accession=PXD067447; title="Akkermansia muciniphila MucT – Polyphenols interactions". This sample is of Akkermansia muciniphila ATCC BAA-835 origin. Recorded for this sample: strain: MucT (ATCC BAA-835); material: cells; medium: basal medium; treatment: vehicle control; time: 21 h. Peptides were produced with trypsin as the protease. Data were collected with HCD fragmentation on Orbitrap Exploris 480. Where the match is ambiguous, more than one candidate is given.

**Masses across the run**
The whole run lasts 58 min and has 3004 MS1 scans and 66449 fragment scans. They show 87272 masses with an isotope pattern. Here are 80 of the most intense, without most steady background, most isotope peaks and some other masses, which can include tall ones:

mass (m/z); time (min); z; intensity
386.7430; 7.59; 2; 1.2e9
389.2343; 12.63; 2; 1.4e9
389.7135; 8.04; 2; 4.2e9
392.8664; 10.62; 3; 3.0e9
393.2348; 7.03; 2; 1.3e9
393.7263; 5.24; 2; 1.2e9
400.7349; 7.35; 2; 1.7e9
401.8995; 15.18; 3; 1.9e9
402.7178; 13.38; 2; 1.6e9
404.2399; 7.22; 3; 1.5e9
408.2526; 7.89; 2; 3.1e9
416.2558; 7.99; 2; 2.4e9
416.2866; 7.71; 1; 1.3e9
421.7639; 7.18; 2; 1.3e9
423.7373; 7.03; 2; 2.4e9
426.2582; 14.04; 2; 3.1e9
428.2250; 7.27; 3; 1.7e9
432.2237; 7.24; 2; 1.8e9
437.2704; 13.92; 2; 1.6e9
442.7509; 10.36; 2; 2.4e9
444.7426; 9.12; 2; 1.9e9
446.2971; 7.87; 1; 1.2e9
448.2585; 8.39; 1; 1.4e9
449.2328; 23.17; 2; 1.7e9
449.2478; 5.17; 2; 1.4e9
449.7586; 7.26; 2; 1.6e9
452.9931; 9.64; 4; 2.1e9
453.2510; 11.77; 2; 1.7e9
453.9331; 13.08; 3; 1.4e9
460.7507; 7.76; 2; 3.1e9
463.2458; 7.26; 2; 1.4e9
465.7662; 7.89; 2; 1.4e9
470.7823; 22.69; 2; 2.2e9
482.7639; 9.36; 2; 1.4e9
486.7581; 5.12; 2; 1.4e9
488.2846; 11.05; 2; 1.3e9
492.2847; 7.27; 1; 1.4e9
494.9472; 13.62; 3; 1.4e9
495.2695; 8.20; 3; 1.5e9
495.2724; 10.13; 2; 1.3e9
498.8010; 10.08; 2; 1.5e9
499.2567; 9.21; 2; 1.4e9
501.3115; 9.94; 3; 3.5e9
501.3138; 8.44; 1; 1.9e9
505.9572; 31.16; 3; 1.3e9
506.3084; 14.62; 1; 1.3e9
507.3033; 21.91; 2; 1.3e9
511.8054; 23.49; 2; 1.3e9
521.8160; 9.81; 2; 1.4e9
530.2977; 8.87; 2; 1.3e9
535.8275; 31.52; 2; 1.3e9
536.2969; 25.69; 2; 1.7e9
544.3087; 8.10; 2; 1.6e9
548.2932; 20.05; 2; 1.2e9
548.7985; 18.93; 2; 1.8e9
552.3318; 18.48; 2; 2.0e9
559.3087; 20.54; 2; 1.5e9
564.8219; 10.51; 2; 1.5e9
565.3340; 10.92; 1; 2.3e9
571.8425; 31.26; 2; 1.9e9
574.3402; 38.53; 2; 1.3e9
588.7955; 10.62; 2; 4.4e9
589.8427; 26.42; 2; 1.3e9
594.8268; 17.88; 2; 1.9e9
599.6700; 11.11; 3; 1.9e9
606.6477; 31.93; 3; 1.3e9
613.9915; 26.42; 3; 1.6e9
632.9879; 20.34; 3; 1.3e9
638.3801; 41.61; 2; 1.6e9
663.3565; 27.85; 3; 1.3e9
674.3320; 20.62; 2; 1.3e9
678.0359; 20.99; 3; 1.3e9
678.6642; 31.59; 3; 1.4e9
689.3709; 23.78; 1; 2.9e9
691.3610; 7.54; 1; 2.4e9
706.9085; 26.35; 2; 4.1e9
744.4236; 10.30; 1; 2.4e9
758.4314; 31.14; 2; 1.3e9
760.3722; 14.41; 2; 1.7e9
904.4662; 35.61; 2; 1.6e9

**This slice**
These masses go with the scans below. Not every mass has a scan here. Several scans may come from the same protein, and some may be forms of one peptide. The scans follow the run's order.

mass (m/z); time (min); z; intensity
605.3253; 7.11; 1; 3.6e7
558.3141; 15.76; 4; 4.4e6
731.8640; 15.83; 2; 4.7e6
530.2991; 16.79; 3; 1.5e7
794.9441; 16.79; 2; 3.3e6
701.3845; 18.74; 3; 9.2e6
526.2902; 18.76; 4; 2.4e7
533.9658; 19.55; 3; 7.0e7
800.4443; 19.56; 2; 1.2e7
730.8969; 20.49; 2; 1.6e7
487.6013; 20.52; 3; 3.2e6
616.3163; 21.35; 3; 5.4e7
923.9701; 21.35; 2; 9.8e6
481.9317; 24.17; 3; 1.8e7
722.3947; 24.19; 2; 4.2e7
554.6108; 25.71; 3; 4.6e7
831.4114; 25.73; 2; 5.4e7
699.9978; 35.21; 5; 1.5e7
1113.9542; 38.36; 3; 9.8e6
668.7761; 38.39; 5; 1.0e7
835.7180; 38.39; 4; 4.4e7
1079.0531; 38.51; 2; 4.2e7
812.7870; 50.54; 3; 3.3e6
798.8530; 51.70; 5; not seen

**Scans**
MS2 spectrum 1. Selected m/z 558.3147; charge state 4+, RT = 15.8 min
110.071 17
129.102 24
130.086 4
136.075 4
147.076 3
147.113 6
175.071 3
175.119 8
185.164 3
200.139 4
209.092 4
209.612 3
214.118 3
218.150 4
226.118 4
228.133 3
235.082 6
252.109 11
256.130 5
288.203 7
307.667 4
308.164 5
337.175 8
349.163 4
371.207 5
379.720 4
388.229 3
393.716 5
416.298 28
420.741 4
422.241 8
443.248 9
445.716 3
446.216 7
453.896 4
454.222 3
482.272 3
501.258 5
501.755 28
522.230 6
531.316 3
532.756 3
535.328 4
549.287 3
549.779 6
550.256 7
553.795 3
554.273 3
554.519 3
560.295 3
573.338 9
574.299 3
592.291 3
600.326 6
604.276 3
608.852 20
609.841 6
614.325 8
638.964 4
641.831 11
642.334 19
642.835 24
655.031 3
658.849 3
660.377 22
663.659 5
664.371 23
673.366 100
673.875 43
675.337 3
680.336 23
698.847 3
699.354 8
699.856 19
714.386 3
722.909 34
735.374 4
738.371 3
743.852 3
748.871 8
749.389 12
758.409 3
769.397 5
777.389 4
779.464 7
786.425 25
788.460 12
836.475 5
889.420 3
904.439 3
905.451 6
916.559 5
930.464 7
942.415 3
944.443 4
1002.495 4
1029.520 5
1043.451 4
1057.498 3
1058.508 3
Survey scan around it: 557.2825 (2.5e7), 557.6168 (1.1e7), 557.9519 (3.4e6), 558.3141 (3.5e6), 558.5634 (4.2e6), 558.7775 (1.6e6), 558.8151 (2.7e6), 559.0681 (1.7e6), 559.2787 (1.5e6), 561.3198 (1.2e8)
Annotation: 147.11 (y1 +K); 416.30 (y3 +IR); 531.32 (y4 +D); 660.38 (y5 +E); 788.46 (y6 +K); 916.56 (y7 +K); 573.34 (y9 2+ +TQ); 608.85 (y10 2+ +A); 673.37 (y11 2+ +E); 722.91 (y12 2+ +V); 482.27 (y12 3+); 779.46 (y13 2+ +L); 836.48 (y14 2+ +N); 252.11 (b2 +NH); 349.16 (b3 +P); 446.22 (b4 +P); 337.18 (b6 2+ +LN); 786.43 (b7 +L); 393.72 (b7 2+); 443.25 (b8 2+ +V); 129.10 (y1-H2O); 130.09 (y1-NH3); 200.14 (y3-NH3 2+); 664.37 (y11-H2O 2+); 714.39 (y12-NH3 2+); 235.08 (b2-NH3); 769.40 (b7-NH3); 228.13 (internal LN); 422.24 (internal PPLN); 535.33 (internal PPLNL); 110.07 (imm H)
Assignment: NHPPLNLVEATQKKEDIRK (confidence 0.99)

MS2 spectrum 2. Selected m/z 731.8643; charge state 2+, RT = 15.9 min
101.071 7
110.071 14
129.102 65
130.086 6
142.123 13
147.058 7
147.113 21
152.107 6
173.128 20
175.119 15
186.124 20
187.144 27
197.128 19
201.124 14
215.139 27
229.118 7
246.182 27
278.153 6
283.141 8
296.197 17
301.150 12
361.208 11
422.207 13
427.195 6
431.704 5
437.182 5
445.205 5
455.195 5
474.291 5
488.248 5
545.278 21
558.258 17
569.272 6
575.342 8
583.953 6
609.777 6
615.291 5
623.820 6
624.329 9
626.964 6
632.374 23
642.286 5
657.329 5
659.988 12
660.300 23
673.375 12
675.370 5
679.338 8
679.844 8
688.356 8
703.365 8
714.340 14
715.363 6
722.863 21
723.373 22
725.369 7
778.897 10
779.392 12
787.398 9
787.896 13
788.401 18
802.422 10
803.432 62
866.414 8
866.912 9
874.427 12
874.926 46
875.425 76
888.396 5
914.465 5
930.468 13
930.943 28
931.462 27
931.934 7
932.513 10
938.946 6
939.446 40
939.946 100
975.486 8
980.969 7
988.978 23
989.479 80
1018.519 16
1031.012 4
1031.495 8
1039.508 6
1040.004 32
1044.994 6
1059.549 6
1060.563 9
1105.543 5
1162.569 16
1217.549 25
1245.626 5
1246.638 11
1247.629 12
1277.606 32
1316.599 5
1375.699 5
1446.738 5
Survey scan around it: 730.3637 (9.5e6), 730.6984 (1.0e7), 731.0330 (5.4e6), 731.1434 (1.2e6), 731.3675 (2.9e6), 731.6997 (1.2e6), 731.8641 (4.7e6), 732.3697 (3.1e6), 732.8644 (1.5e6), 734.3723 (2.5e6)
Annotation: 147.11 (y1 +K); 246.18 (y2 +V); 361.21 (y3 +D); 474.29 (y4 +L); 575.34 (y5 +T); 803.43 (y7 +PM); 1018.52 (y9 +SQ); 1105.54 (y10 +S); 1162.57 (y11 +G); 1277.61 (y12 +D); 703.37 (y13 2+ +K); 186.12 (b2 +GK); 301.15 (b3 +D); 445.21 (b5 +GS); 660.30 (b7 +SQ); 888.40 (b9 +PM); 1217.55 (b12 +TLD); 1316.60 (b13 +V); 129.10 (y1-H2O); 130.09 (y1-NH3); 914.47 (y8-NH3); 283.14 (b3-H2O); 427.20 (b5-H2O); 642.29 (b7-H2O); 722.86 (prec-H2O 2+); 558.26 (internal PMTLD); 657.33 (internal PMTLDV); 101.07 (imm Q)
Assignment: GKDGSSQPMTLDVK (confidence 0.99)

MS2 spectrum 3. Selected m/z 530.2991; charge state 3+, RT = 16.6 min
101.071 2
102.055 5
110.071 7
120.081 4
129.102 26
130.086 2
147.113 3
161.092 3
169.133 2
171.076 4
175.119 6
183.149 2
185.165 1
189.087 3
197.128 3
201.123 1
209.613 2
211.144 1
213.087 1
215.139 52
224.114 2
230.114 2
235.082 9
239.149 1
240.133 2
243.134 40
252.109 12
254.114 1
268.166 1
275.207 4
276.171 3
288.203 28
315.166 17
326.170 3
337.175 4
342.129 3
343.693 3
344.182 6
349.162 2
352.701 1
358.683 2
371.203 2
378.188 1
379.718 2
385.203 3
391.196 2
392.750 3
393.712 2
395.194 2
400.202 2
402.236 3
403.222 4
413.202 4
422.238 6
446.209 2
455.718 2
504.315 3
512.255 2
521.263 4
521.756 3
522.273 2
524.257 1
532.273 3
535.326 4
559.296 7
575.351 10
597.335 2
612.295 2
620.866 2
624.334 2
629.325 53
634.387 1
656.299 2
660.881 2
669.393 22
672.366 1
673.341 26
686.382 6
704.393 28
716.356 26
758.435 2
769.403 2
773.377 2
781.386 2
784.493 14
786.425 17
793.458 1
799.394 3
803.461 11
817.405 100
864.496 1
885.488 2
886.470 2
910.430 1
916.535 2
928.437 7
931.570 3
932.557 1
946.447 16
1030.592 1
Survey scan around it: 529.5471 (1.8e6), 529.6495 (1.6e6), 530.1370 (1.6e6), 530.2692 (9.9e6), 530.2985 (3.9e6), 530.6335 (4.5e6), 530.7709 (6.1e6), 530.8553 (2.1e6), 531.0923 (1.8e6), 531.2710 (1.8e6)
Against scan 1, the neutral mass is about 641.35 Da lighter. Recurring here: scan 1's b2, b3, b6 2+, b7, b7 2+ and y1. Moved by the same mass, divided by the ion's charge: scan 1's y7 to 275.21 (y2 here), y12 2+ to 402.24 (y7 2+ here).
Annotation: 147.11 (y1 +K); 275.21 (y2 +K); 504.32 (y4 +TQ); 575.35 (y5 +A); 704.39 (y6 +E); 352.70 (y6 2+); 803.46 (y7 +V); 402.24 (y7 2+); 1030.59 (y9 +NL); 620.87 (y11 2+ +PL); 669.39 (y12 2+ +P); 252.11 (b2 +NH); 349.16 (b3 +P); 559.30 (b5 +PL); 673.34 (b6 +N); 337.18 (b6 2+); 786.43 (b7 +L); 393.71 (b7 2+); 885.49 (b8 +V); 129.10 (y1-H2O); 130.09 (y1-NH3); 686.38 (y6-H2O); 343.69 (y6-H2O 2+); 660.88 (y12-NH3 2+); 235.08 (b2-NH3); 769.40 (b7-NH3); 385.20 (b7-NH3 2+); 224.11 (a2); 758.44 (a7); 422.24 (internal PPLN); 535.33 (internal PPLNL); 101.07 (imm Q); 102.06 (imm E); 110.07 (imm H)
Assignment: NHPPLNLVEATQKK (confidence 0.99)

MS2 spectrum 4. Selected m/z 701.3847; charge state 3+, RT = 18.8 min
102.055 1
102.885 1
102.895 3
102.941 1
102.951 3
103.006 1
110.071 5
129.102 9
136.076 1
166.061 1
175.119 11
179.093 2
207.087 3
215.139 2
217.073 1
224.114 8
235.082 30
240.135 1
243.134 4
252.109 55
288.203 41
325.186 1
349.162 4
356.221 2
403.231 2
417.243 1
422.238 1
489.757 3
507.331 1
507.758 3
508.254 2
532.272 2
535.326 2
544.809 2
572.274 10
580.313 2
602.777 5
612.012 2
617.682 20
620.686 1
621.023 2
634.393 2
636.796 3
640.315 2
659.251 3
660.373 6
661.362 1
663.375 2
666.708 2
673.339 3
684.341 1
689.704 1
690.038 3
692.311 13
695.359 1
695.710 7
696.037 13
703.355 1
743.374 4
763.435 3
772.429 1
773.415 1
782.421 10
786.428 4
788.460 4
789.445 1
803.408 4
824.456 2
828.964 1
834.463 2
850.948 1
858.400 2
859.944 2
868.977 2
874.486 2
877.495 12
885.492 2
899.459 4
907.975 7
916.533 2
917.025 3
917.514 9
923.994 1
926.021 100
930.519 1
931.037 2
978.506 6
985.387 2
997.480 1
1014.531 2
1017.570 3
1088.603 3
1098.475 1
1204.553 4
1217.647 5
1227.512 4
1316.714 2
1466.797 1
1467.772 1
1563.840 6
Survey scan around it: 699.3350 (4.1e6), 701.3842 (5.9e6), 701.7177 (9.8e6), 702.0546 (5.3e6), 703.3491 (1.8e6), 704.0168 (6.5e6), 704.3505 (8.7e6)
Compared with scan 1, this peptide measures about 128.10 Da lighter. The peaks in common include that scan's b2, b3 and b7. Shifted by that mass, divided by the ion's charge: that scan's y3 to 288.20 (y2 here), y5 to 532.27 (y4 here), y6 to 660.37 (y5 here), y7 to 788.46 (y6 here), y10 2+ to 544.81 (y9 2+ here).
Annotation: 175.12 (y1 +R); 288.20 (y2 +I); 403.23 (y3 +D); 532.27 (y4 +E); 660.37 (y5 +K); 788.46 (y6 +K); 916.53 (y7 +Q); 1017.57 (y8 +T); 1088.60 (y9 +A); 544.81 (y9 2+); 1217.65 (y10 +E); 1316.71 (y11 +V); 772.43 (y13 2+ +NL); 828.96 (y14 2+ +L); 877.50 (y15 2+ +P); 926.02 (y16 2+ +P); 617.68 (y16 3+); 252.11 (b2 +NH); 349.16 (b3 +P); 673.34 (b6 +PLN); 786.43 (b7 +L); 885.49 (b8 +V); 1014.53 (b9 +E); 907.98 (b16 2+); 868.98 (y15-NH3 2+); 917.03 (y16-H2O 2+); 917.51 (y16-NH3 2+); 235.08 (b2-NH3); 899.46 (b16-NH3 2+); 224.11 (a2); 695.71 (prec-NH3 3+); 325.19 (internal PLN); 422.24 (internal PPLN); 535.33 (internal PPLNL); 634.39 (internal PPLNLV); 102.06 (imm E); 110.07 (imm H)
Assignment: NHPPLNLVEATQKKEDIR (confidence 0.99)

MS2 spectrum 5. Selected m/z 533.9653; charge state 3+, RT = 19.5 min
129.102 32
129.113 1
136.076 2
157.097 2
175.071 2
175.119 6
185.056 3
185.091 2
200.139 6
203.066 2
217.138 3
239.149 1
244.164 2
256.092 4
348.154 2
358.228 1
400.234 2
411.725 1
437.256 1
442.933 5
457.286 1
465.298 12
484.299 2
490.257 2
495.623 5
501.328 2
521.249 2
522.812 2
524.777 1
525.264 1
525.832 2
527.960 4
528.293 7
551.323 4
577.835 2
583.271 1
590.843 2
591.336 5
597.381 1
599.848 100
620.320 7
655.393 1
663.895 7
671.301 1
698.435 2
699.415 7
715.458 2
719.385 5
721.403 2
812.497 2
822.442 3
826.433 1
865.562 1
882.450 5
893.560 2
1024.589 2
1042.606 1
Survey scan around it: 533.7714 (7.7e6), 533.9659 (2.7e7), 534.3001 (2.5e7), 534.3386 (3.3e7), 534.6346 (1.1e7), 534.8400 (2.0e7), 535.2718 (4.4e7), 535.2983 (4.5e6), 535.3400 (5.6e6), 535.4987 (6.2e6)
Annotation: 175.12 (y1 +R); 501.33 (y4 +GIR); 715.46 (y6 +TL); 358.23 (y6 2+); 465.30 (y8 2+ +TI); 522.81 (y9 2+ +D); 551.32 (y10 2+ +G); 599.85 (y11 2+ +P); 663.90 (y12 2+ +K); 442.93 (y12 3+); 699.42 (y13 2+ +A); 495.62 (y14 3+ +S); 203.07 (b2 +DS); 671.30 (b7); 484.30 (y4-NH3); 597.38 (y5-NH3); 698.44 (y6-NH3); 590.84 (y11-H2O 2+); 591.34 (y11-NH3 2+); 185.06 (b2-H2O); 256.09 (b3-H2O); 175.07 (a2); 527.96 (prec-H2O 3+); 528.29 (prec-NH3 3+); 200.14 (internal AK); 129.11 (imm R)
Assignment: DSAKPGDTITLGIRR (confidence 0.99)

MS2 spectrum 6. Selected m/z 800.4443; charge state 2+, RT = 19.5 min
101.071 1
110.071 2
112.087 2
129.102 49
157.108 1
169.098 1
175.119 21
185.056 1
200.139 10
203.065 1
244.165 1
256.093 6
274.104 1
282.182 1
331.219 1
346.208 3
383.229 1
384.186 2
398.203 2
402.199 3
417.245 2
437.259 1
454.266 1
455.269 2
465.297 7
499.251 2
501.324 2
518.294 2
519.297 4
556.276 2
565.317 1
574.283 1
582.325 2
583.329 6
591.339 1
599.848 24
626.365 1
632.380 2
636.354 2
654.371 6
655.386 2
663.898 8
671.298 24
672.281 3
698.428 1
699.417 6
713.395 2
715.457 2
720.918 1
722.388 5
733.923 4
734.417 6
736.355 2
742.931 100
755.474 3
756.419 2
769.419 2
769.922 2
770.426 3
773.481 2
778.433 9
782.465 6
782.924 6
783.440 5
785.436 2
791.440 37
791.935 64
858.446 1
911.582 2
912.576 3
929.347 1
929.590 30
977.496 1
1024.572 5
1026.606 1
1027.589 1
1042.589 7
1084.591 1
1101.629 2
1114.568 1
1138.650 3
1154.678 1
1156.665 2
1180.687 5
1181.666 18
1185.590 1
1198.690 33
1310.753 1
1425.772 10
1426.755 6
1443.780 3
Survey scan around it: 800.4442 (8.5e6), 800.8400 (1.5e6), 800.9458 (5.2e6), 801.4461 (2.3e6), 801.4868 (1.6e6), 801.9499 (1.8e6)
Same neutral mass as scan 5, at another charge and at about the same time. Recurring here: scan 5's b7, y1, y4, y6, y8 2+, y11 2+, y12 2+ and y13 2+.
Annotation: 175.12 (y1 +R); 331.22 (y2 +R); 501.32 (y4 +GI); 715.46 (y6 +TL); 929.59 (y8 +TI); 465.30 (y8 2+); 1101.63 (y10 +GD); 1198.69 (y11 +P); 599.85 (y11 2+); 663.90 (y12 2+ +K); 699.42 (y13 2+ +A); 742.93 (y14 2+ +S); 203.07 (b2 +DS); 274.10 (b3 +A); 402.20 (b4 +K); 499.25 (b5 +P); 556.28 (b6 +G); 671.30 (b7 +D); 1425.77 (b14); 713.40 (b14 2+); 157.11 (y1-H2O); 698.43 (y6-NH3); 911.58 (y8-H2O); 912.58 (y8-NH3); 1026.61 (y9-H2O); 1027.59 (y9-NH3); 1180.69 (y11-H2O); 1181.67 (y11-NH3); 591.34 (y11-NH3 2+); 655.39 (y12-NH3 2+); 733.92 (y14-H2O 2+); 734.42 (y14-NH3 2+); 185.06 (b2-H2O); 256.09 (b3-H2O); 384.19 (b4-H2O); 791.44 (prec-H2O 2+); 791.94 (prec-NH3 2+); 200.14 (internal AK); 398.20 (internal KPGD); 112.09 (imm R-NH3)
Assignment: DSAKPGDTITLGIRR (confidence 0.99)

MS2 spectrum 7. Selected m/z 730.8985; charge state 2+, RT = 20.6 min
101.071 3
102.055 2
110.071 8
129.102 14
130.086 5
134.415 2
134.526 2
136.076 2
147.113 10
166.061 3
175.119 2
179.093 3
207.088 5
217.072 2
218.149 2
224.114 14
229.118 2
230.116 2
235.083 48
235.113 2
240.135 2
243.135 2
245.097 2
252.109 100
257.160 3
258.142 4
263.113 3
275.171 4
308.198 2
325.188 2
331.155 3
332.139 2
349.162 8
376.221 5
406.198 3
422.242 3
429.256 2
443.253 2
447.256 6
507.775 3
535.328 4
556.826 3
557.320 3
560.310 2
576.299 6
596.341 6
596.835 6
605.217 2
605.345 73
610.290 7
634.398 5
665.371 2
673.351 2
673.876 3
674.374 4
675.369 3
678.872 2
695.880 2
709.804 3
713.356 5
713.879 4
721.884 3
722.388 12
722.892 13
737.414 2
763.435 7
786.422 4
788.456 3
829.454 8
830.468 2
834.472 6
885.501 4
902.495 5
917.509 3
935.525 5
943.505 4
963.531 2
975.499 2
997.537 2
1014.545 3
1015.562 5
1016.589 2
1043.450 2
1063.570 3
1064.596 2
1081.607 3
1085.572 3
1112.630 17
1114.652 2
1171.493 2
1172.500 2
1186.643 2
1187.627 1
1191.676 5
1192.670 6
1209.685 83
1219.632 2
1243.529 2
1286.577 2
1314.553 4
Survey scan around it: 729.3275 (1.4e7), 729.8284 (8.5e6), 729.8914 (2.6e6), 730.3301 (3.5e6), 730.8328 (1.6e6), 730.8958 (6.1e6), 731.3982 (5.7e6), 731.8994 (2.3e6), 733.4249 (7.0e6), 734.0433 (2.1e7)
Relative to scan 3, the neutral mass is about 128.09 Da lighter. Recurring here: scan 3's b2, b3, b6, b7, b8 and y1. Moved by the same mass: scan 3's y4 to 376.22 (y3 here), y5 to 447.26 (y4 here), y6 to 576.30 (y5 here), y7 to 675.37 (y6 here), y9 to 902.50 (y8 here).
Annotation: 147.11 (y1 +K); 275.17 (y2 +Q); 376.22 (y3 +T); 447.26 (y4 +A); 576.30 (y5 +E); 675.37 (y6 +V); 788.46 (y7 +L); 902.50 (y8 +N); 1112.63 (y10 +PL); 556.83 (y10 2+); 1209.69 (y11 +P); 605.35 (y11 2+); 673.88 (y12 2+ +H); 252.11 (b2 +NH); 349.16 (b3 +P); 673.35 (b6 +PLN); 786.42 (b7 +L); 885.50 (b8 +V); 443.25 (b8 2+); 1014.55 (b9 +E); 507.78 (b9 2+); 1085.57 (b10 +A); 129.10 (y1-H2O); 130.09 (y1-NH3); 257.16 (y2-H2O); 258.14 (y2-NH3); 1191.68 (y11-H2O); 1192.67 (y11-NH3); 596.34 (y11-H2O 2+); 596.84 (y11-NH3 2+); 665.37 (y12-NH3 2+); 235.08 (b2-NH3); 331.16 (b3-H2O); 332.14 (b3-NH3); 224.11 (a2); 721.88 (prec-H2O 2+); 722.39 (prec-NH3 2+); 229.12 (internal VE); 230.12 (internal TQ); 308.20 (internal PPL); 325.19 (internal PLN); 422.24 (internal PPLN); 535.33 (internal PPLNL); 101.07 (imm Q); 102.06 (imm E); 110.07 (imm H); 674.37 (y12 2+ iso1); 722.89 (prec-NH3 2+ iso1)
Assignment: NHPPLNLVEATQK (confidence 0.99)

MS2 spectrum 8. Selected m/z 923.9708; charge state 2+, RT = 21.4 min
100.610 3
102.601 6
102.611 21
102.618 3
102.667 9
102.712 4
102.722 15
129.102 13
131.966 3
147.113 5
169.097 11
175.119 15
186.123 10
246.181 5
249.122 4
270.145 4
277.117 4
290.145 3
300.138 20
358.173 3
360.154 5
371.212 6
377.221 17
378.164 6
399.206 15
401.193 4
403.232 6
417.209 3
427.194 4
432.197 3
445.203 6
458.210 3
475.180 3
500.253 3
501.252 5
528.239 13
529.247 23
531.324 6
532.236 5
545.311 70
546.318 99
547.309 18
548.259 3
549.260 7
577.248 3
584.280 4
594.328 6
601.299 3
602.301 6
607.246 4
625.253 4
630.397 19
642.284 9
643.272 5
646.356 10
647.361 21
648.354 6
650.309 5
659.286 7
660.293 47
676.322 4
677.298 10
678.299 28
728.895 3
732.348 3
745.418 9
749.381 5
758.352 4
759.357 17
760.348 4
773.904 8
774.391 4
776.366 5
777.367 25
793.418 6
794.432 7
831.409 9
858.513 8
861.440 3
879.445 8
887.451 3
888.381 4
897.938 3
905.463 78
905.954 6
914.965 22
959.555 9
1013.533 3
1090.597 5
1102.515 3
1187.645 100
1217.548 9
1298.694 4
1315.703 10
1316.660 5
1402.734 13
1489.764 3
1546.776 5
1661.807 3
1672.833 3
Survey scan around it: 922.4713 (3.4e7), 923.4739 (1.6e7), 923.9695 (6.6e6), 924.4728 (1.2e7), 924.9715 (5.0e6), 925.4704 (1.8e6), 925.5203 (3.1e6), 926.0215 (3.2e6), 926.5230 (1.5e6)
Relative to scan 2, this peptide measures about 384.21 Da heavier. Recurring here: scan 2's b2, b5, b7, b9 and b12. Moved by the same mass: that scan's y1 to 531.32 (y4 here), y2 to 630.40 (y5 here), y3 to 745.42 (y6 here), y4 to 858.51 (y7 here), y5 to 959.56 (y8 here).
Annotation: 175.12 (y1 +R); 290.15 (y2 +D); 403.23 (y3 +L); 531.32 (y4 +K); 630.40 (y5 +V); 745.42 (y6 +D); 858.51 (y7 +L); 959.56 (y8 +T); 1090.60 (y9 +M); 1187.65 (y10 +P); 594.33 (y10 2+); 1315.70 (y11 +Q); 1402.73 (y12 +S); 1489.76 (y13 +S); 1546.78 (y14 +G); 773.90 (y14 2+); 1661.81 (y15 +D); 831.41 (y15 2+); 186.12 (b2 +GK); 358.17 (b4 +DG); 445.20 (b5 +S); 532.24 (b6 +S); 660.29 (b7 +Q); 888.38 (b9 +PM); 1102.52 (b11 +TL); 1217.55 (b12 +D); 1672.83 (b16); 1298.69 (y11-NH3); 169.10 (b2-NH3); 427.19 (b5-H2O); 642.28 (b7-H2O); 643.27 (b7-NH3); 650.31 (b13-NH3 2+); 417.21 (a5); 914.97 (prec-H2O 2+); 360.15 (internal GSSQ); 458.21 (internal QPMT)
Assignment: GKDGSSQPMTLDVKLDR (confidence 0.99)

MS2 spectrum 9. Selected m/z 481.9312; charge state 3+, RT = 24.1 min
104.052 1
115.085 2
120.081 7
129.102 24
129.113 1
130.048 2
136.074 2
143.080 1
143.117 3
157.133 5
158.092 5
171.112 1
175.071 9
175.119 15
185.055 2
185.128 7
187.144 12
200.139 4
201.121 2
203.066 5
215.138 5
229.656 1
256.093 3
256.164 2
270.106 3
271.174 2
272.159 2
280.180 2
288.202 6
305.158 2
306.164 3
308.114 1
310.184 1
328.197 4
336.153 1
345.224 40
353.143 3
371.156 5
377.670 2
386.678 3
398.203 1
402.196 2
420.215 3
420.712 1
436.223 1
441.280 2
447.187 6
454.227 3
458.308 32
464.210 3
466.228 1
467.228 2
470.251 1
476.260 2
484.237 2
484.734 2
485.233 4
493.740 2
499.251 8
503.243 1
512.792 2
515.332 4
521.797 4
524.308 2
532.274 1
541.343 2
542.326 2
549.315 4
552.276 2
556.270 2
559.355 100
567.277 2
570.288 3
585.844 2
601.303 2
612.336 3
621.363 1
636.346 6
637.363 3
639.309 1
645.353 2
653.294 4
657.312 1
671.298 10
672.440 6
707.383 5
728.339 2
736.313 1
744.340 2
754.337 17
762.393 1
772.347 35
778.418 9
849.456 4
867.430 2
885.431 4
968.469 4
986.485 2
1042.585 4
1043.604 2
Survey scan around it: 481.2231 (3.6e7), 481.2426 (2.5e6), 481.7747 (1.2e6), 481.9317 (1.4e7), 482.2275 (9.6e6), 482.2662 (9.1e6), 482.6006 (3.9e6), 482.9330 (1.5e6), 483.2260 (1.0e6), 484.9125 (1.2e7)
Compared with scan 6, the neutral mass is about 156.10 Da lighter. Recurring here: that scan's b2, b4, b5, b6, b7 and y1. Moved by the same mass, divided by the ion's charge: that scan's y4 to 345.22 (y3 here), y6 to 559.36 (y5 here), y11 to 1042.59 (y10 here), y11 2+ to 521.80 (y10 2+ here), y12 2+ to 585.84 (y11 2+ here).
Annotation: 175.12 (y1 +R); 288.20 (y2 +I); 345.22 (y3 +G); 458.31 (y4 +L); 229.66 (y4 2+); 559.36 (y5 +T); 280.18 (y5 2+); 672.44 (y6 +I); 1042.59 (y10); 521.80 (y10 2+); 585.84 (y11 2+ +K); 621.36 (y12 2+ +A); 203.07 (b2 +DS); 402.20 (b4 +AK); 499.25 (b5 +P); 556.27 (b6 +G); 671.30 (b7 +D); 336.15 (b7 2+); 772.35 (b8 +T); 386.68 (b8 2+); 885.43 (b9 +I); 986.49 (b10 +T); 493.74 (b10 2+); 158.09 (y1-NH3); 271.17 (y2-NH3); 328.20 (y3-NH3); 441.28 (y4-NH3); 541.34 (y5-H2O); 542.33 (y5-NH3); 512.79 (y10-H2O 2+); 185.06 (b2-H2O); 256.09 (b3-H2O); 653.29 (b7-H2O); 754.34 (b8-H2O); 377.67 (b8-H2O 2+); 968.47 (b10-H2O); 484.73 (b10-H2O 2+); 485.23 (b10-NH3 2+); 570.29 (b12-NH3 2+); 175.07 (a2); 476.26 (prec-NH3 3+); 143.12 (internal LG-CO); 171.11 (internal LG); 187.14 (internal TI-CO); 200.14 (internal AK); 215.14 (internal TI); 270.11 (internal PGD); 272.16 (internal TLG); 371.16 (internal PGDT); 398.20 (internal KPGD); 484.24 (internal PGDTI); 129.11 (imm R)
Assignment: DSAKPGDTITLGIR (confidence 0.99)

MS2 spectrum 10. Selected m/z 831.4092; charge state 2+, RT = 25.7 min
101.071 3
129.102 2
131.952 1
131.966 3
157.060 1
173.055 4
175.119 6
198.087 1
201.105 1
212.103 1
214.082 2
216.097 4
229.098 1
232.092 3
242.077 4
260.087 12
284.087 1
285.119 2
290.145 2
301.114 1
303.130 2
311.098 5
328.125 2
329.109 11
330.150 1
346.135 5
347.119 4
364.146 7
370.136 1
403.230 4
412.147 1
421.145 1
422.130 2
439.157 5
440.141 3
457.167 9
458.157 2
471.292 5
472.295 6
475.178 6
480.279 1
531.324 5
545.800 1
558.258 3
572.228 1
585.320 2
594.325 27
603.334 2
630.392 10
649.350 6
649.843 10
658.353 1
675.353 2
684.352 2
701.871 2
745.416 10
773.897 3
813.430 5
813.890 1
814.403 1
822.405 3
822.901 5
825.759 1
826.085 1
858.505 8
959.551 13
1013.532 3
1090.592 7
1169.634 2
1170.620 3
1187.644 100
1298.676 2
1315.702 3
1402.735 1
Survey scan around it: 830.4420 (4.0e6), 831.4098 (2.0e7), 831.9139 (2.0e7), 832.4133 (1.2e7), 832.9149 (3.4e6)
Relative to scan 8, this peptide measures about 185.12 Da lighter. Shared peaks include scan 8's y7, y8, y9, y10, y10 2+, y11, y12 and y14 2+. Shifted by that mass: that scan's b4 to 173.06 (b2 here), b5 to 260.09 (b3 here), b6 to 347.12 (b4 here), b7 to 475.18 (b5 here).
Annotation: 175.12 (y1 +R); 290.15 (y2 +D); 403.23 (y3 +L); 531.32 (y4 +K); 630.39 (y5 +V); 745.42 (y6 +D); 858.51 (y7 +L); 959.55 (y8 +T); 480.28 (y8 2+); 1090.59 (y9 +M); 545.80 (y9 2+); 1187.64 (y10 +P); 594.33 (y10 2+); 1315.70 (y11 +Q); 658.35 (y11 2+); 1402.74 (y12 +S); 701.87 (y12 2+); 773.90 (y14 2+ +GS); 173.06 (b2 +DG); 260.09 (b3 +S); 347.12 (b4 +S); 475.18 (b5 +Q); 572.23 (b6 +P); 1169.63 (y10-H2O); 1170.62 (y10-NH3); 585.32 (y10-H2O 2+); 1298.68 (y11-NH3); 649.35 (y11-H2O 2+); 649.84 (y11-NH3 2+); 242.08 (b3-H2O); 329.11 (b4-H2O); 457.17 (b5-H2O); 232.09 (a3); 822.41 (prec-H2O 2+); 822.90 (prec-NH3 2+); 198.09 (internal SQ-H2O); 216.10 (internal SQ); 285.12 (internal SSQ-H2O); 303.13 (internal SSQ); 330.15 (internal PMT); 558.26 (internal PMTLD); 101.07 (imm Q)
Assignment: DGSSQPMTLDVKLDR (confidence 0.99)

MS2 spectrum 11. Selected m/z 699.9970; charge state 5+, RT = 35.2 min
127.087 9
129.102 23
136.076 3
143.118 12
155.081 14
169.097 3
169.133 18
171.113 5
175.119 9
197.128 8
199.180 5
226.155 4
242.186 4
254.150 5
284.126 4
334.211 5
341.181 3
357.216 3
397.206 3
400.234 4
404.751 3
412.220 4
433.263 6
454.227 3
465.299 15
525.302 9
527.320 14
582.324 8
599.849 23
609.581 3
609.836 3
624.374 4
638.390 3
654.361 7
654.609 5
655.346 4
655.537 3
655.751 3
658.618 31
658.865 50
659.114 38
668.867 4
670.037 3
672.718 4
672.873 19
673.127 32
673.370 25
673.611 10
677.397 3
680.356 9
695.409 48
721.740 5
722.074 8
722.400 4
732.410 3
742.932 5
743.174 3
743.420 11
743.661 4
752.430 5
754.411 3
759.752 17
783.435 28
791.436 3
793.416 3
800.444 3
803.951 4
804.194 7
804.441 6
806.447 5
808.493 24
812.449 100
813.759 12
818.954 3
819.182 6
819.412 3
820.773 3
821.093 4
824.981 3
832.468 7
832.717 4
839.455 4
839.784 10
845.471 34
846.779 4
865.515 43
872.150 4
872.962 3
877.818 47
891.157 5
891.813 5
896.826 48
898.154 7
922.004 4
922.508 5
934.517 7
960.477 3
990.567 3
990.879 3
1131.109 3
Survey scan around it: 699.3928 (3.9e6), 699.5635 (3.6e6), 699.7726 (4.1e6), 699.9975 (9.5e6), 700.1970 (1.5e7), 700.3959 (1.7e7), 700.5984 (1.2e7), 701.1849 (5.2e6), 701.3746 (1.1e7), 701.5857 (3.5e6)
Relative to scan 5, this peptide measures about 1896.07 Da heavier. Recurring here: scan 5's y1, y8 2+ and y11 2+.
Annotation: 175.12 (y1 +R); 465.30 (y8 2+); 599.85 (y11 2+ +PGD); 400.23 (y11 3+); 742.93 (y14 2+ +SAK); 800.44 (y15 2+ +D); 672.72 (y18 3+ +LFR); 721.74 (y19 3+ +F); 759.75 (y20 3+ +N); 783.44 (y21 3+ +A); 812.45 (y22 3+ +S); 845.47 (y23 3+ +V); 877.82 (y24 3+ +P); 896.83 (y25 3+ +G); 934.52 (y26 3+ +L); 171.11 (b2 +GL); 527.32 (b5 +IKD); 624.37 (b6 +P); 695.41 (b7 +A); 808.49 (b8 +L); 404.75 (b8 2+); 865.52 (b9 +G); 433.26 (b9 2+); 791.44 (y15-H2O 2+); 677.40 (b7-H2O); 658.87 (b14-NH3 2+); 143.12 (a2); 127.09 (internal GP-CO); 155.08 (internal GP); 169.10 (internal PA); 169.13 (internal PV-CO); 197.13 (internal PV); 226.16 (internal KP); 242.19 (internal IK); 254.15 (internal GPV); 284.13 (internal DPA); 341.18 (internal KDP); 357.22 (internal IKD); 397.21 (internal DPAL); 412.22 (internal KDPA); 722.07 (y19 3+ iso1)
Assignment: GLIKDPALGPVSANFLFRDSAKPGDTITLGIRR (confidence 0.99)

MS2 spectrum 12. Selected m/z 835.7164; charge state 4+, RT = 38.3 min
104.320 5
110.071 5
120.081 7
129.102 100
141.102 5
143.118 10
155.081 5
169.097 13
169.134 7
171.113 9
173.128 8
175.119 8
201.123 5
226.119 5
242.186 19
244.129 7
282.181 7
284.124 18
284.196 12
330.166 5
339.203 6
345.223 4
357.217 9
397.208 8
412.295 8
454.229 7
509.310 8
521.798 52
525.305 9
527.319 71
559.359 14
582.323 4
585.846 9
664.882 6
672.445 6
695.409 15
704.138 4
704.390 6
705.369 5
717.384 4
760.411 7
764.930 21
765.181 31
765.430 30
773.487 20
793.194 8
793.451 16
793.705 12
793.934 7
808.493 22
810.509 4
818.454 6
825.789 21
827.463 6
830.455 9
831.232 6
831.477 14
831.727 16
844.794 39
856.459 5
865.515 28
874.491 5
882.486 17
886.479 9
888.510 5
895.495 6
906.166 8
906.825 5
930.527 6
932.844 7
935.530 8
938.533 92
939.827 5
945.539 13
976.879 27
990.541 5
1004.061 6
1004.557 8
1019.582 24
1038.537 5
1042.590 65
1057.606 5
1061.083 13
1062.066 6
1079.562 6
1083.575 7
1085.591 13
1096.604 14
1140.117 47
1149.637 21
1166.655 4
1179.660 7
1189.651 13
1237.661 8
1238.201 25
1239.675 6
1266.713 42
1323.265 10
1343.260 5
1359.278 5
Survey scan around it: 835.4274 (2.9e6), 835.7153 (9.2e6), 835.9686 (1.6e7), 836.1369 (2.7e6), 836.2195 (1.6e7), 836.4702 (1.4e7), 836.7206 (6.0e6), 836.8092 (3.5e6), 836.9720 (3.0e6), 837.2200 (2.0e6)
Compared with scan 11, this peptide measures about 156.11 Da lighter. Shared peaks include that scan's b2, b5, b7, b8, b9 and y1. Shifted by that mass, divided by the ion's charge: scan 11's y11 2+ to 521.80 (y10 2+ here), y14 2+ to 664.88 (y13 2+ here), y22 3+ to 760.41 (y21 3+ here), y24 3+ to 825.79 (y23 3+ here), y25 3+ to 844.79 (y24 3+ here).
Annotation: 175.12 (y1 +R); 345.22 (y3 +GI); 559.36 (y5 +TL); 672.45 (y6 +I); 773.49 (y7 +T); 888.51 (y8 +D); 945.54 (y9 +G); 1042.59 (y10 +P); 521.80 (y10 2+); 585.85 (y11 2+ +K); 664.88 (y13 2+ +SA); 930.53 (y17 2+); 1004.06 (y18 2+ +F); 1061.08 (y19 2+ +N); 1096.60 (y20 2+ +A); 1140.12 (y21 2+ +S); 760.41 (y21 3+); 1189.65 (y22 2+ +V); 825.79 (y23 3+ +P); 844.79 (y24 3+ +G); 882.49 (y25 3+ +L); 906.17 (y26 3+ +A); 793.19 (y30 4+); 171.11 (b2 +GL); 284.20 (b3 +I); 412.30 (b4 +K); 527.32 (b5 +D); 695.41 (b7 +PA); 808.49 (b8 +L); 865.52 (b9 +G); 1085.59 (b21 2+); 1149.64 (b22 2+ +K); 856.46 (b25 3+ +PGD); 509.31 (b5-H2O); 339.20 (b7-H2O 2+); 143.12 (a2); 141.10 (internal PA-CO); 155.08 (internal GP); 169.10 (internal PA); 242.19 (internal IK); 244.13 (internal KD); 282.18 (internal PAL); 284.12 (internal DPA); 330.17 (internal DTI); 397.21 (internal DPAL); 120.08 (imm F); 793.45 (y30 4+ iso1); 793.71 (y30 4+ iso2); 1004.56 (y18 2+ iso1)
Assignment: GLIKDPALGPVSANFLFRDSAKPGDTITLGIR (confidence 0.99)

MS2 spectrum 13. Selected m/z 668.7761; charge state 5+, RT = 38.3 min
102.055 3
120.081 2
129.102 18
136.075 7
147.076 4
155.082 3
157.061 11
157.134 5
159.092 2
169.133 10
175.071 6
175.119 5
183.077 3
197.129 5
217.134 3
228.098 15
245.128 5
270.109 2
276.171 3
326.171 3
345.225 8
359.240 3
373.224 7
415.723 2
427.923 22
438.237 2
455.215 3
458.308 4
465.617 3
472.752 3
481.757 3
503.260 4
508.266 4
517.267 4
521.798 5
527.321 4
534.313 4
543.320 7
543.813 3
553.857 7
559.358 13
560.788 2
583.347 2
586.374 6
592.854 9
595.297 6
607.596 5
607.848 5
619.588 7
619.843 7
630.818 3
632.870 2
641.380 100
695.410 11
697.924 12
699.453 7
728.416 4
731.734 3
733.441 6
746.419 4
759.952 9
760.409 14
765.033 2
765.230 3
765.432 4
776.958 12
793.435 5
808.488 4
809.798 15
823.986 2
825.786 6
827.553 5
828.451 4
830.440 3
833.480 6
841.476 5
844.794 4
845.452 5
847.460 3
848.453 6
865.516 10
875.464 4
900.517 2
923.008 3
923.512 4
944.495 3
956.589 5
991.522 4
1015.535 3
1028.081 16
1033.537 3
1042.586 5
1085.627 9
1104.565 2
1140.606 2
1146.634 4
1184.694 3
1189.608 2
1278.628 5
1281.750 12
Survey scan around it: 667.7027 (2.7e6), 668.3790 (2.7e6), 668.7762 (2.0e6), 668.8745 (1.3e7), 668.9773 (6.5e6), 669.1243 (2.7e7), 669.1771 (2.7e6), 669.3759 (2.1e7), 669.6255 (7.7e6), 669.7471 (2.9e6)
Same neutral mass as scan 12, in a different charge state and at about the same time. The peaks in common include that scan's y1, y3, y5, y10, y10 2+, y21 3+, y23 3+ and y24 3+.
Annotation: 175.12 (y1 +R); 345.23 (y3 +GI); 458.31 (y4 +L); 559.36 (y5 +T); 1042.59 (y10); 521.80 (y10 2+); 760.41 (y21 3+); 793.44 (y22 3+ +V); 825.79 (y23 3+ +P); 844.79 (y24 3+ +G); 527.32 (b5); 695.41 (b7 +PA); 808.49 (b8 +L); 865.52 (b9 +G); 120.08 (imm F)
Assignment: GLIKDPALGPVSANFLFRDSAKPGDTITLGIR (confidence 0.90)
Another precursor seems to contribute: SSAPFKPLYESALPVEEKLNIIAR [z=4] - 175.07 (b2); 359.24 (y3); 699.45 (y6); 956.59 (y8); 991.52 (b9); 1085.63 (y9); 1184.69 (y10); 1281.75 (y11)

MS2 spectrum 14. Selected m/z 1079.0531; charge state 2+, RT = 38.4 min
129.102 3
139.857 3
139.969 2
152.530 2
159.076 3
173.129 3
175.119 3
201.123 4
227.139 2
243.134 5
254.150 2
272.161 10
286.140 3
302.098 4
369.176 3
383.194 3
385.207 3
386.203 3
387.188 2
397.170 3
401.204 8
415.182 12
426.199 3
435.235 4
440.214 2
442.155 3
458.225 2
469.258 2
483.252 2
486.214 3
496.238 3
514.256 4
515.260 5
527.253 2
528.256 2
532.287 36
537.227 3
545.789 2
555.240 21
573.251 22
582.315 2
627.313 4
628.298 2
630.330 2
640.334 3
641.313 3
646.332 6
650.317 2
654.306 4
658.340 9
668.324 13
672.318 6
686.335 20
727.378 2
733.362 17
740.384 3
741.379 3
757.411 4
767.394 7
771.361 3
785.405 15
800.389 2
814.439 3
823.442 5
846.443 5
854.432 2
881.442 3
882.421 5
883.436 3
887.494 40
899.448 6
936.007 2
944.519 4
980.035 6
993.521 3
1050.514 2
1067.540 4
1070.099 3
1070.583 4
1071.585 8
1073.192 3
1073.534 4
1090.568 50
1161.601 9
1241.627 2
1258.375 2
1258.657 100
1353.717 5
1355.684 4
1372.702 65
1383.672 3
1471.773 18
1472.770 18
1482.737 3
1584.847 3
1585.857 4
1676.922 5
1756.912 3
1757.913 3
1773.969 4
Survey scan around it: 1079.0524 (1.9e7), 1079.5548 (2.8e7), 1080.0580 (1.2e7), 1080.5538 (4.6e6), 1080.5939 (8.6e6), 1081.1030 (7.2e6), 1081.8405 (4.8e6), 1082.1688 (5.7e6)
Annotation: 175.12 (y1 +R); 435.24 (y3 +PY); 532.29 (y4 +P); 646.33 (y5 +N); 733.36 (y6 +S); 846.44 (y7 +I); 993.52 (y8 +F); 1090.57 (y9 +P); 1161.60 (y10 +A); 1258.66 (y11 +P); 1372.70 (y12 +N); 1471.77 (y13 +V); 1584.85 (y14 +L); 1756.91 (y16 +GD); 159.08 (b2 +SA); 272.16 (b3 +L); 401.20 (b4 +E); 458.23 (b5 +G); 573.25 (b6 +D); 686.34 (b7 +L); 785.41 (b8 +V); 899.45 (b9 +N); 1067.54 (b11 +PA); 515.26 (y4-NH3); 1073.53 (y9-NH3); 1241.63 (y11-NH3); 1355.68 (y12-NH3); 727.38 (y13-H2O 2+); 254.15 (b3-H2O); 383.19 (b4-H2O); 440.21 (b5-H2O); 555.24 (b6-H2O); 668.32 (b7-H2O); 767.39 (b8-H2O); 881.44 (b9-H2O); 882.42 (b9-NH3); 1050.51 (b11-NH3); 658.34 (a7); 757.41 (a8); 173.13 (internal IS-CO); 201.12 (internal IS); 243.13 (internal LE); 286.14 (internal GDL); 302.10 (internal EGD); 385.21 (internal GDLV); 415.18 (internal LEGD); 1472.77 (y13 iso1); 1585.86 (y14 iso1); 1757.91 (y16 iso1)
Assignment: SALEGDLVNPAPFISNPPYR (confidence 0.99)

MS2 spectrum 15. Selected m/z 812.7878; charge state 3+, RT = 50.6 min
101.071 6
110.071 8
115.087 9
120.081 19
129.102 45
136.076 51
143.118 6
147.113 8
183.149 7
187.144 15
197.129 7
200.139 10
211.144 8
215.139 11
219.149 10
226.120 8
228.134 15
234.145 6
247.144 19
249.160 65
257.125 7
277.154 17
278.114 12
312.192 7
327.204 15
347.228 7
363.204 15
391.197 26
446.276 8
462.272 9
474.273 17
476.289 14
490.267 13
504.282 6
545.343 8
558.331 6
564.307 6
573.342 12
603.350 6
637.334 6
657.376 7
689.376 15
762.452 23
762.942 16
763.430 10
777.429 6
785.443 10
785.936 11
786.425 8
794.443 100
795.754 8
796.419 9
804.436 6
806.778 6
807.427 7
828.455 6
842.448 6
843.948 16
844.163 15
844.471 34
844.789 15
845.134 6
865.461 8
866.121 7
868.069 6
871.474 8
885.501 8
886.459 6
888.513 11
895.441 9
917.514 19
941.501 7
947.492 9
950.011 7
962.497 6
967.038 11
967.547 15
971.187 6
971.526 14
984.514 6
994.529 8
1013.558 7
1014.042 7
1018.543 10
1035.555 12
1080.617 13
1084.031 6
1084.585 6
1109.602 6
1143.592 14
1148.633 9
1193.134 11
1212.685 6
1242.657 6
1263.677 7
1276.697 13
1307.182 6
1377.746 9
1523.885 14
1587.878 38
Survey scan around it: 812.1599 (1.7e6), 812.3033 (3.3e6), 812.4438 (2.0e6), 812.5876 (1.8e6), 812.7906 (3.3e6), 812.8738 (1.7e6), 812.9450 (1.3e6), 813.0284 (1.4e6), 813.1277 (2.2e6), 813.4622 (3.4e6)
Annotation: 147.11 (y1 +K); 234.15 (y2 +S); 347.23 (y3 +L); 888.51 (y8); 1035.56 (y9 +M(+15.99)); 1148.63 (y10 +L); 1276.70 (y12 +GA); 1377.75 (y13 +T); 689.38 (y13 2+); 1587.88 (y15 +PL); 794.44 (y15 2+); 917.51 (y17 2+ +FV); 967.04 (y18 2+ +V); 1080.62 (y21 2+ +GGL); 277.15 (b2 +IY); 391.20 (b4 +GG); 504.28 (b5 +L); 603.35 (b6 +V); 129.10 (y1-H2O); 657.38 (y13-CH4SO 2+); 1523.89 (y15-CH4SO); 785.44 (y15-H2O 2+); 785.94 (y15-NH3 2+); 249.16 (a2); 363.20 (a4); 476.29 (a5); 806.78 (prec-H2O 3+); 183.15 (internal PL-CO); 187.14 (internal LT-CO); 197.13 (internal VP); 200.14 (internal IN-CO); 211.14 (internal PL); 215.14 (internal LT); 219.15 (internal VF-CO); 228.13 (internal IN); 247.14 (internal VF); 278.11 (internal YGG); 312.19 (internal PLT); 327.20 (internal GGLV); 120.08 (imm F); 136.08 (imm Y); 967.55 (y18 2+ iso1)
Assignment: IYGGLVFVPLTGALM(+15.99)GEINKLSK (confidence 0.99)

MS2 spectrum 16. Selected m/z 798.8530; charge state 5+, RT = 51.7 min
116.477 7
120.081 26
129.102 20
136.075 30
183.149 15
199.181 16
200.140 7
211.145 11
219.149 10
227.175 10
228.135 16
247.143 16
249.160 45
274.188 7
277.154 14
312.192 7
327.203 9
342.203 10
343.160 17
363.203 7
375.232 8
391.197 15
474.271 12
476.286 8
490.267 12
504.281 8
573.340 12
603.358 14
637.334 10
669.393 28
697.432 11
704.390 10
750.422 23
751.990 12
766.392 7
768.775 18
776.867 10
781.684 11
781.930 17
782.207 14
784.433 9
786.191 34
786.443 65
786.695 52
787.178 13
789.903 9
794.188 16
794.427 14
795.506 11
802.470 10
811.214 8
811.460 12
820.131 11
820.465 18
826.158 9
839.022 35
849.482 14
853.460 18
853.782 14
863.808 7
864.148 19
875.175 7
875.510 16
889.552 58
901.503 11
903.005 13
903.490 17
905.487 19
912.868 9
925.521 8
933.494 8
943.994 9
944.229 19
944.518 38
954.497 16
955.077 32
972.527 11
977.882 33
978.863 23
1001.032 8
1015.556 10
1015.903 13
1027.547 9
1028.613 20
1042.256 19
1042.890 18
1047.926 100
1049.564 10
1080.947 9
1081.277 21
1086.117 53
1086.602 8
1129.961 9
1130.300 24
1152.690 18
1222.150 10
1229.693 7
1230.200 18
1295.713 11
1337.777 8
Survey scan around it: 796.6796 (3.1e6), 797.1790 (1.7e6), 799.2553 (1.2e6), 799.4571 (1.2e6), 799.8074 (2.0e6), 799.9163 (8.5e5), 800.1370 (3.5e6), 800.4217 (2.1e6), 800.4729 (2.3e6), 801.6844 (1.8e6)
Against scan 15, the neutral mass is about 1553.89 Da heavier. Shared peaks include that scan's b2, b4, b5 and b6.
Annotation: 704.39 (y6); 1337.78 (y12); 669.39 (y12 2+); 1229.69 (y22 2+); 820.13 (y22 3+); 863.81 (y23 3+ +M); 901.50 (y24 3+ +L); 977.88 (y27 3+ +TGA); 1015.56 (y28 3+ +L); 1047.93 (y29 3+ +P); 1080.95 (y30 3+ +V); 1129.96 (y31 3+ +F); 277.15 (b2 +IY); 391.20 (b4 +GG); 504.28 (b5 +L); 603.36 (b6 +V); 750.42 (b7 +F); 849.48 (b8 +V); 129.10 (y1-H2O); 786.44 (y7-NH3); 249.16 (a2); 363.20 (a4); 476.29 (a5); 228.14 (internal GGL); 312.19 (internal PLT); 327.20 (internal NLV); 342.20 (internal LVE); 120.08 (imm F); 136.08 (imm Y); 820.47 (y22 3+ iso1); 864.15 (y23 3+ iso1); 1081.28 (y30 3+ iso1); 1130.30 (y31 3+ iso1); 1230.20 (y22 2+ iso1)
Assignment: IYGGLVFVPLTGALMGEINKLSKNHPPLNLVEATQKK (confidence 0.90)

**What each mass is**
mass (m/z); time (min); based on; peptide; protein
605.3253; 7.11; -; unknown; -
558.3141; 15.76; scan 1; NHPPLNLVEATQKKEDIRK; Trypsin-like protein serine protease typically periplasmic contain C-terminal PDZ domain-like protein (B2UPX2)
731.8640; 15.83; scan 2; GKDGSSQPMTLDVK; Trypsin-like protein serine protease typically periplasmic contain C-terminal PDZ domain-like protein (B2UPX2)
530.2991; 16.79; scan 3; NHPPLNLVEATQKK; Trypsin-like protein serine protease typically periplasmic contain C-terminal PDZ domain-like protein (B2UPX2)
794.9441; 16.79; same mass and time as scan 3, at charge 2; NHPPLNLVEATQKK; Trypsin-like protein serine protease typically periplasmic contain C-terminal PDZ domain-like protein (B2UPX2)
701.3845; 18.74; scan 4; NHPPLNLVEATQKKEDIR; Trypsin-like protein serine protease typically periplasmic contain C-terminal PDZ domain-like protein (B2UPX2)
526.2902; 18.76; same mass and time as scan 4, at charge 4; NHPPLNLVEATQKKEDIR; Trypsin-like protein serine protease typically periplasmic contain C-terminal PDZ domain-like protein (B2UPX2)
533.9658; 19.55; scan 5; DSAKPGDTITLGIRR; Trypsin-like protein serine protease typically periplasmic contain C-terminal PDZ domain-like protein (B2UPX2)
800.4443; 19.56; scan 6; DSAKPGDTITLGIRR; Trypsin-like protein serine protease typically periplasmic contain C-terminal PDZ domain-like protein (B2UPX2)
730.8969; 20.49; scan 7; NHPPLNLVEATQK; Trypsin-like protein serine protease typically periplasmic contain C-terminal PDZ domain-like protein (B2UPX2)
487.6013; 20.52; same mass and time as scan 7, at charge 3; NHPPLNLVEATQK; Trypsin-like protein serine protease typically periplasmic contain C-terminal PDZ domain-like protein (B2UPX2)
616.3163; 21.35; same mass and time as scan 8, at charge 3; GKDGSSQPMTLDVKLDR; Trypsin-like protein serine protease typically periplasmic contain C-terminal PDZ domain-like protein (B2UPX2)
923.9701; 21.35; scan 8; GKDGSSQPMTLDVKLDR; Trypsin-like protein serine protease typically periplasmic contain C-terminal PDZ domain-like protein (B2UPX2)
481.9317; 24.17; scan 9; DSAKPGDTITLGIR; Trypsin-like protein serine protease typically periplasmic contain C-terminal PDZ domain-like protein (B2UPX2)
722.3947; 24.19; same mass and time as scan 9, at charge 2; DSAKPGDTITLGIR; Trypsin-like protein serine protease typically periplasmic contain C-terminal PDZ domain-like protein (B2UPX2)
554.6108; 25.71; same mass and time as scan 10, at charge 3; DGSSQPMTLDVKLDR; Trypsin-like protein serine protease typically periplasmic contain C-terminal PDZ domain-like protein (B2UPX2)
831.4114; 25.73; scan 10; DGSSQPMTLDVKLDR; Trypsin-like protein serine protease typically periplasmic contain C-terminal PDZ domain-like protein (B2UPX2)
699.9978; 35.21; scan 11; GLIKDPALGPVSANFLFRDSAKPGDTITLGIRR; Trypsin-like protein serine protease typically periplasmic contain C-terminal PDZ domain-like protein (B2UPX2)
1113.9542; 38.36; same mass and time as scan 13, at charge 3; GLIKDPALGPVSANFLFRDSAKPGDTITLGIR; Trypsin-like protein serine protease typically periplasmic contain C-terminal PDZ domain-like protein (B2UPX2)
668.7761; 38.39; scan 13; GLIKDPALGPVSANFLFRDSAKPGDTITLGIR; Trypsin-like protein serine protease typically periplasmic contain C-terminal PDZ domain-like protein (B2UPX2)
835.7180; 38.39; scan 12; GLIKDPALGPVSANFLFRDSAKPGDTITLGIR; Trypsin-like protein serine protease typically periplasmic contain C-terminal PDZ domain-like protein (B2UPX2)
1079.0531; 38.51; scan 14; SALEGDLVNPAPFISNPPYR; Trypsin-like protein serine protease typically periplasmic contain C-terminal PDZ domain-like protein (B2UPX2)
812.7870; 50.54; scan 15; IYGGLVFVPLTGALM(+15.99)GEINKLSK; Trypsin-like protein serine protease typically periplasmic contain C-terminal PDZ domain-like protein (B2UPX2)
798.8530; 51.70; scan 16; IYGGLVFVPLTGALMGEINKLSKNHPPLNLVEATQKK; Trypsin-like protein serine protease typically periplasmic contain C-terminal PDZ domain-like protein (B2UPX2)

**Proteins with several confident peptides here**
- Scans 1, 2, 3, 4, 5, 6, 7, 8, 9, 10, 11, 12, 13, 14, 15 and 16: 14 peptides of Trypsin-like protein serine protease typically periplasmic contain C-terminal PDZ domain-like protein (Amuc_0670, B2UPX2). These scans cover residues 322-354 and 356-434 of its 526 residues.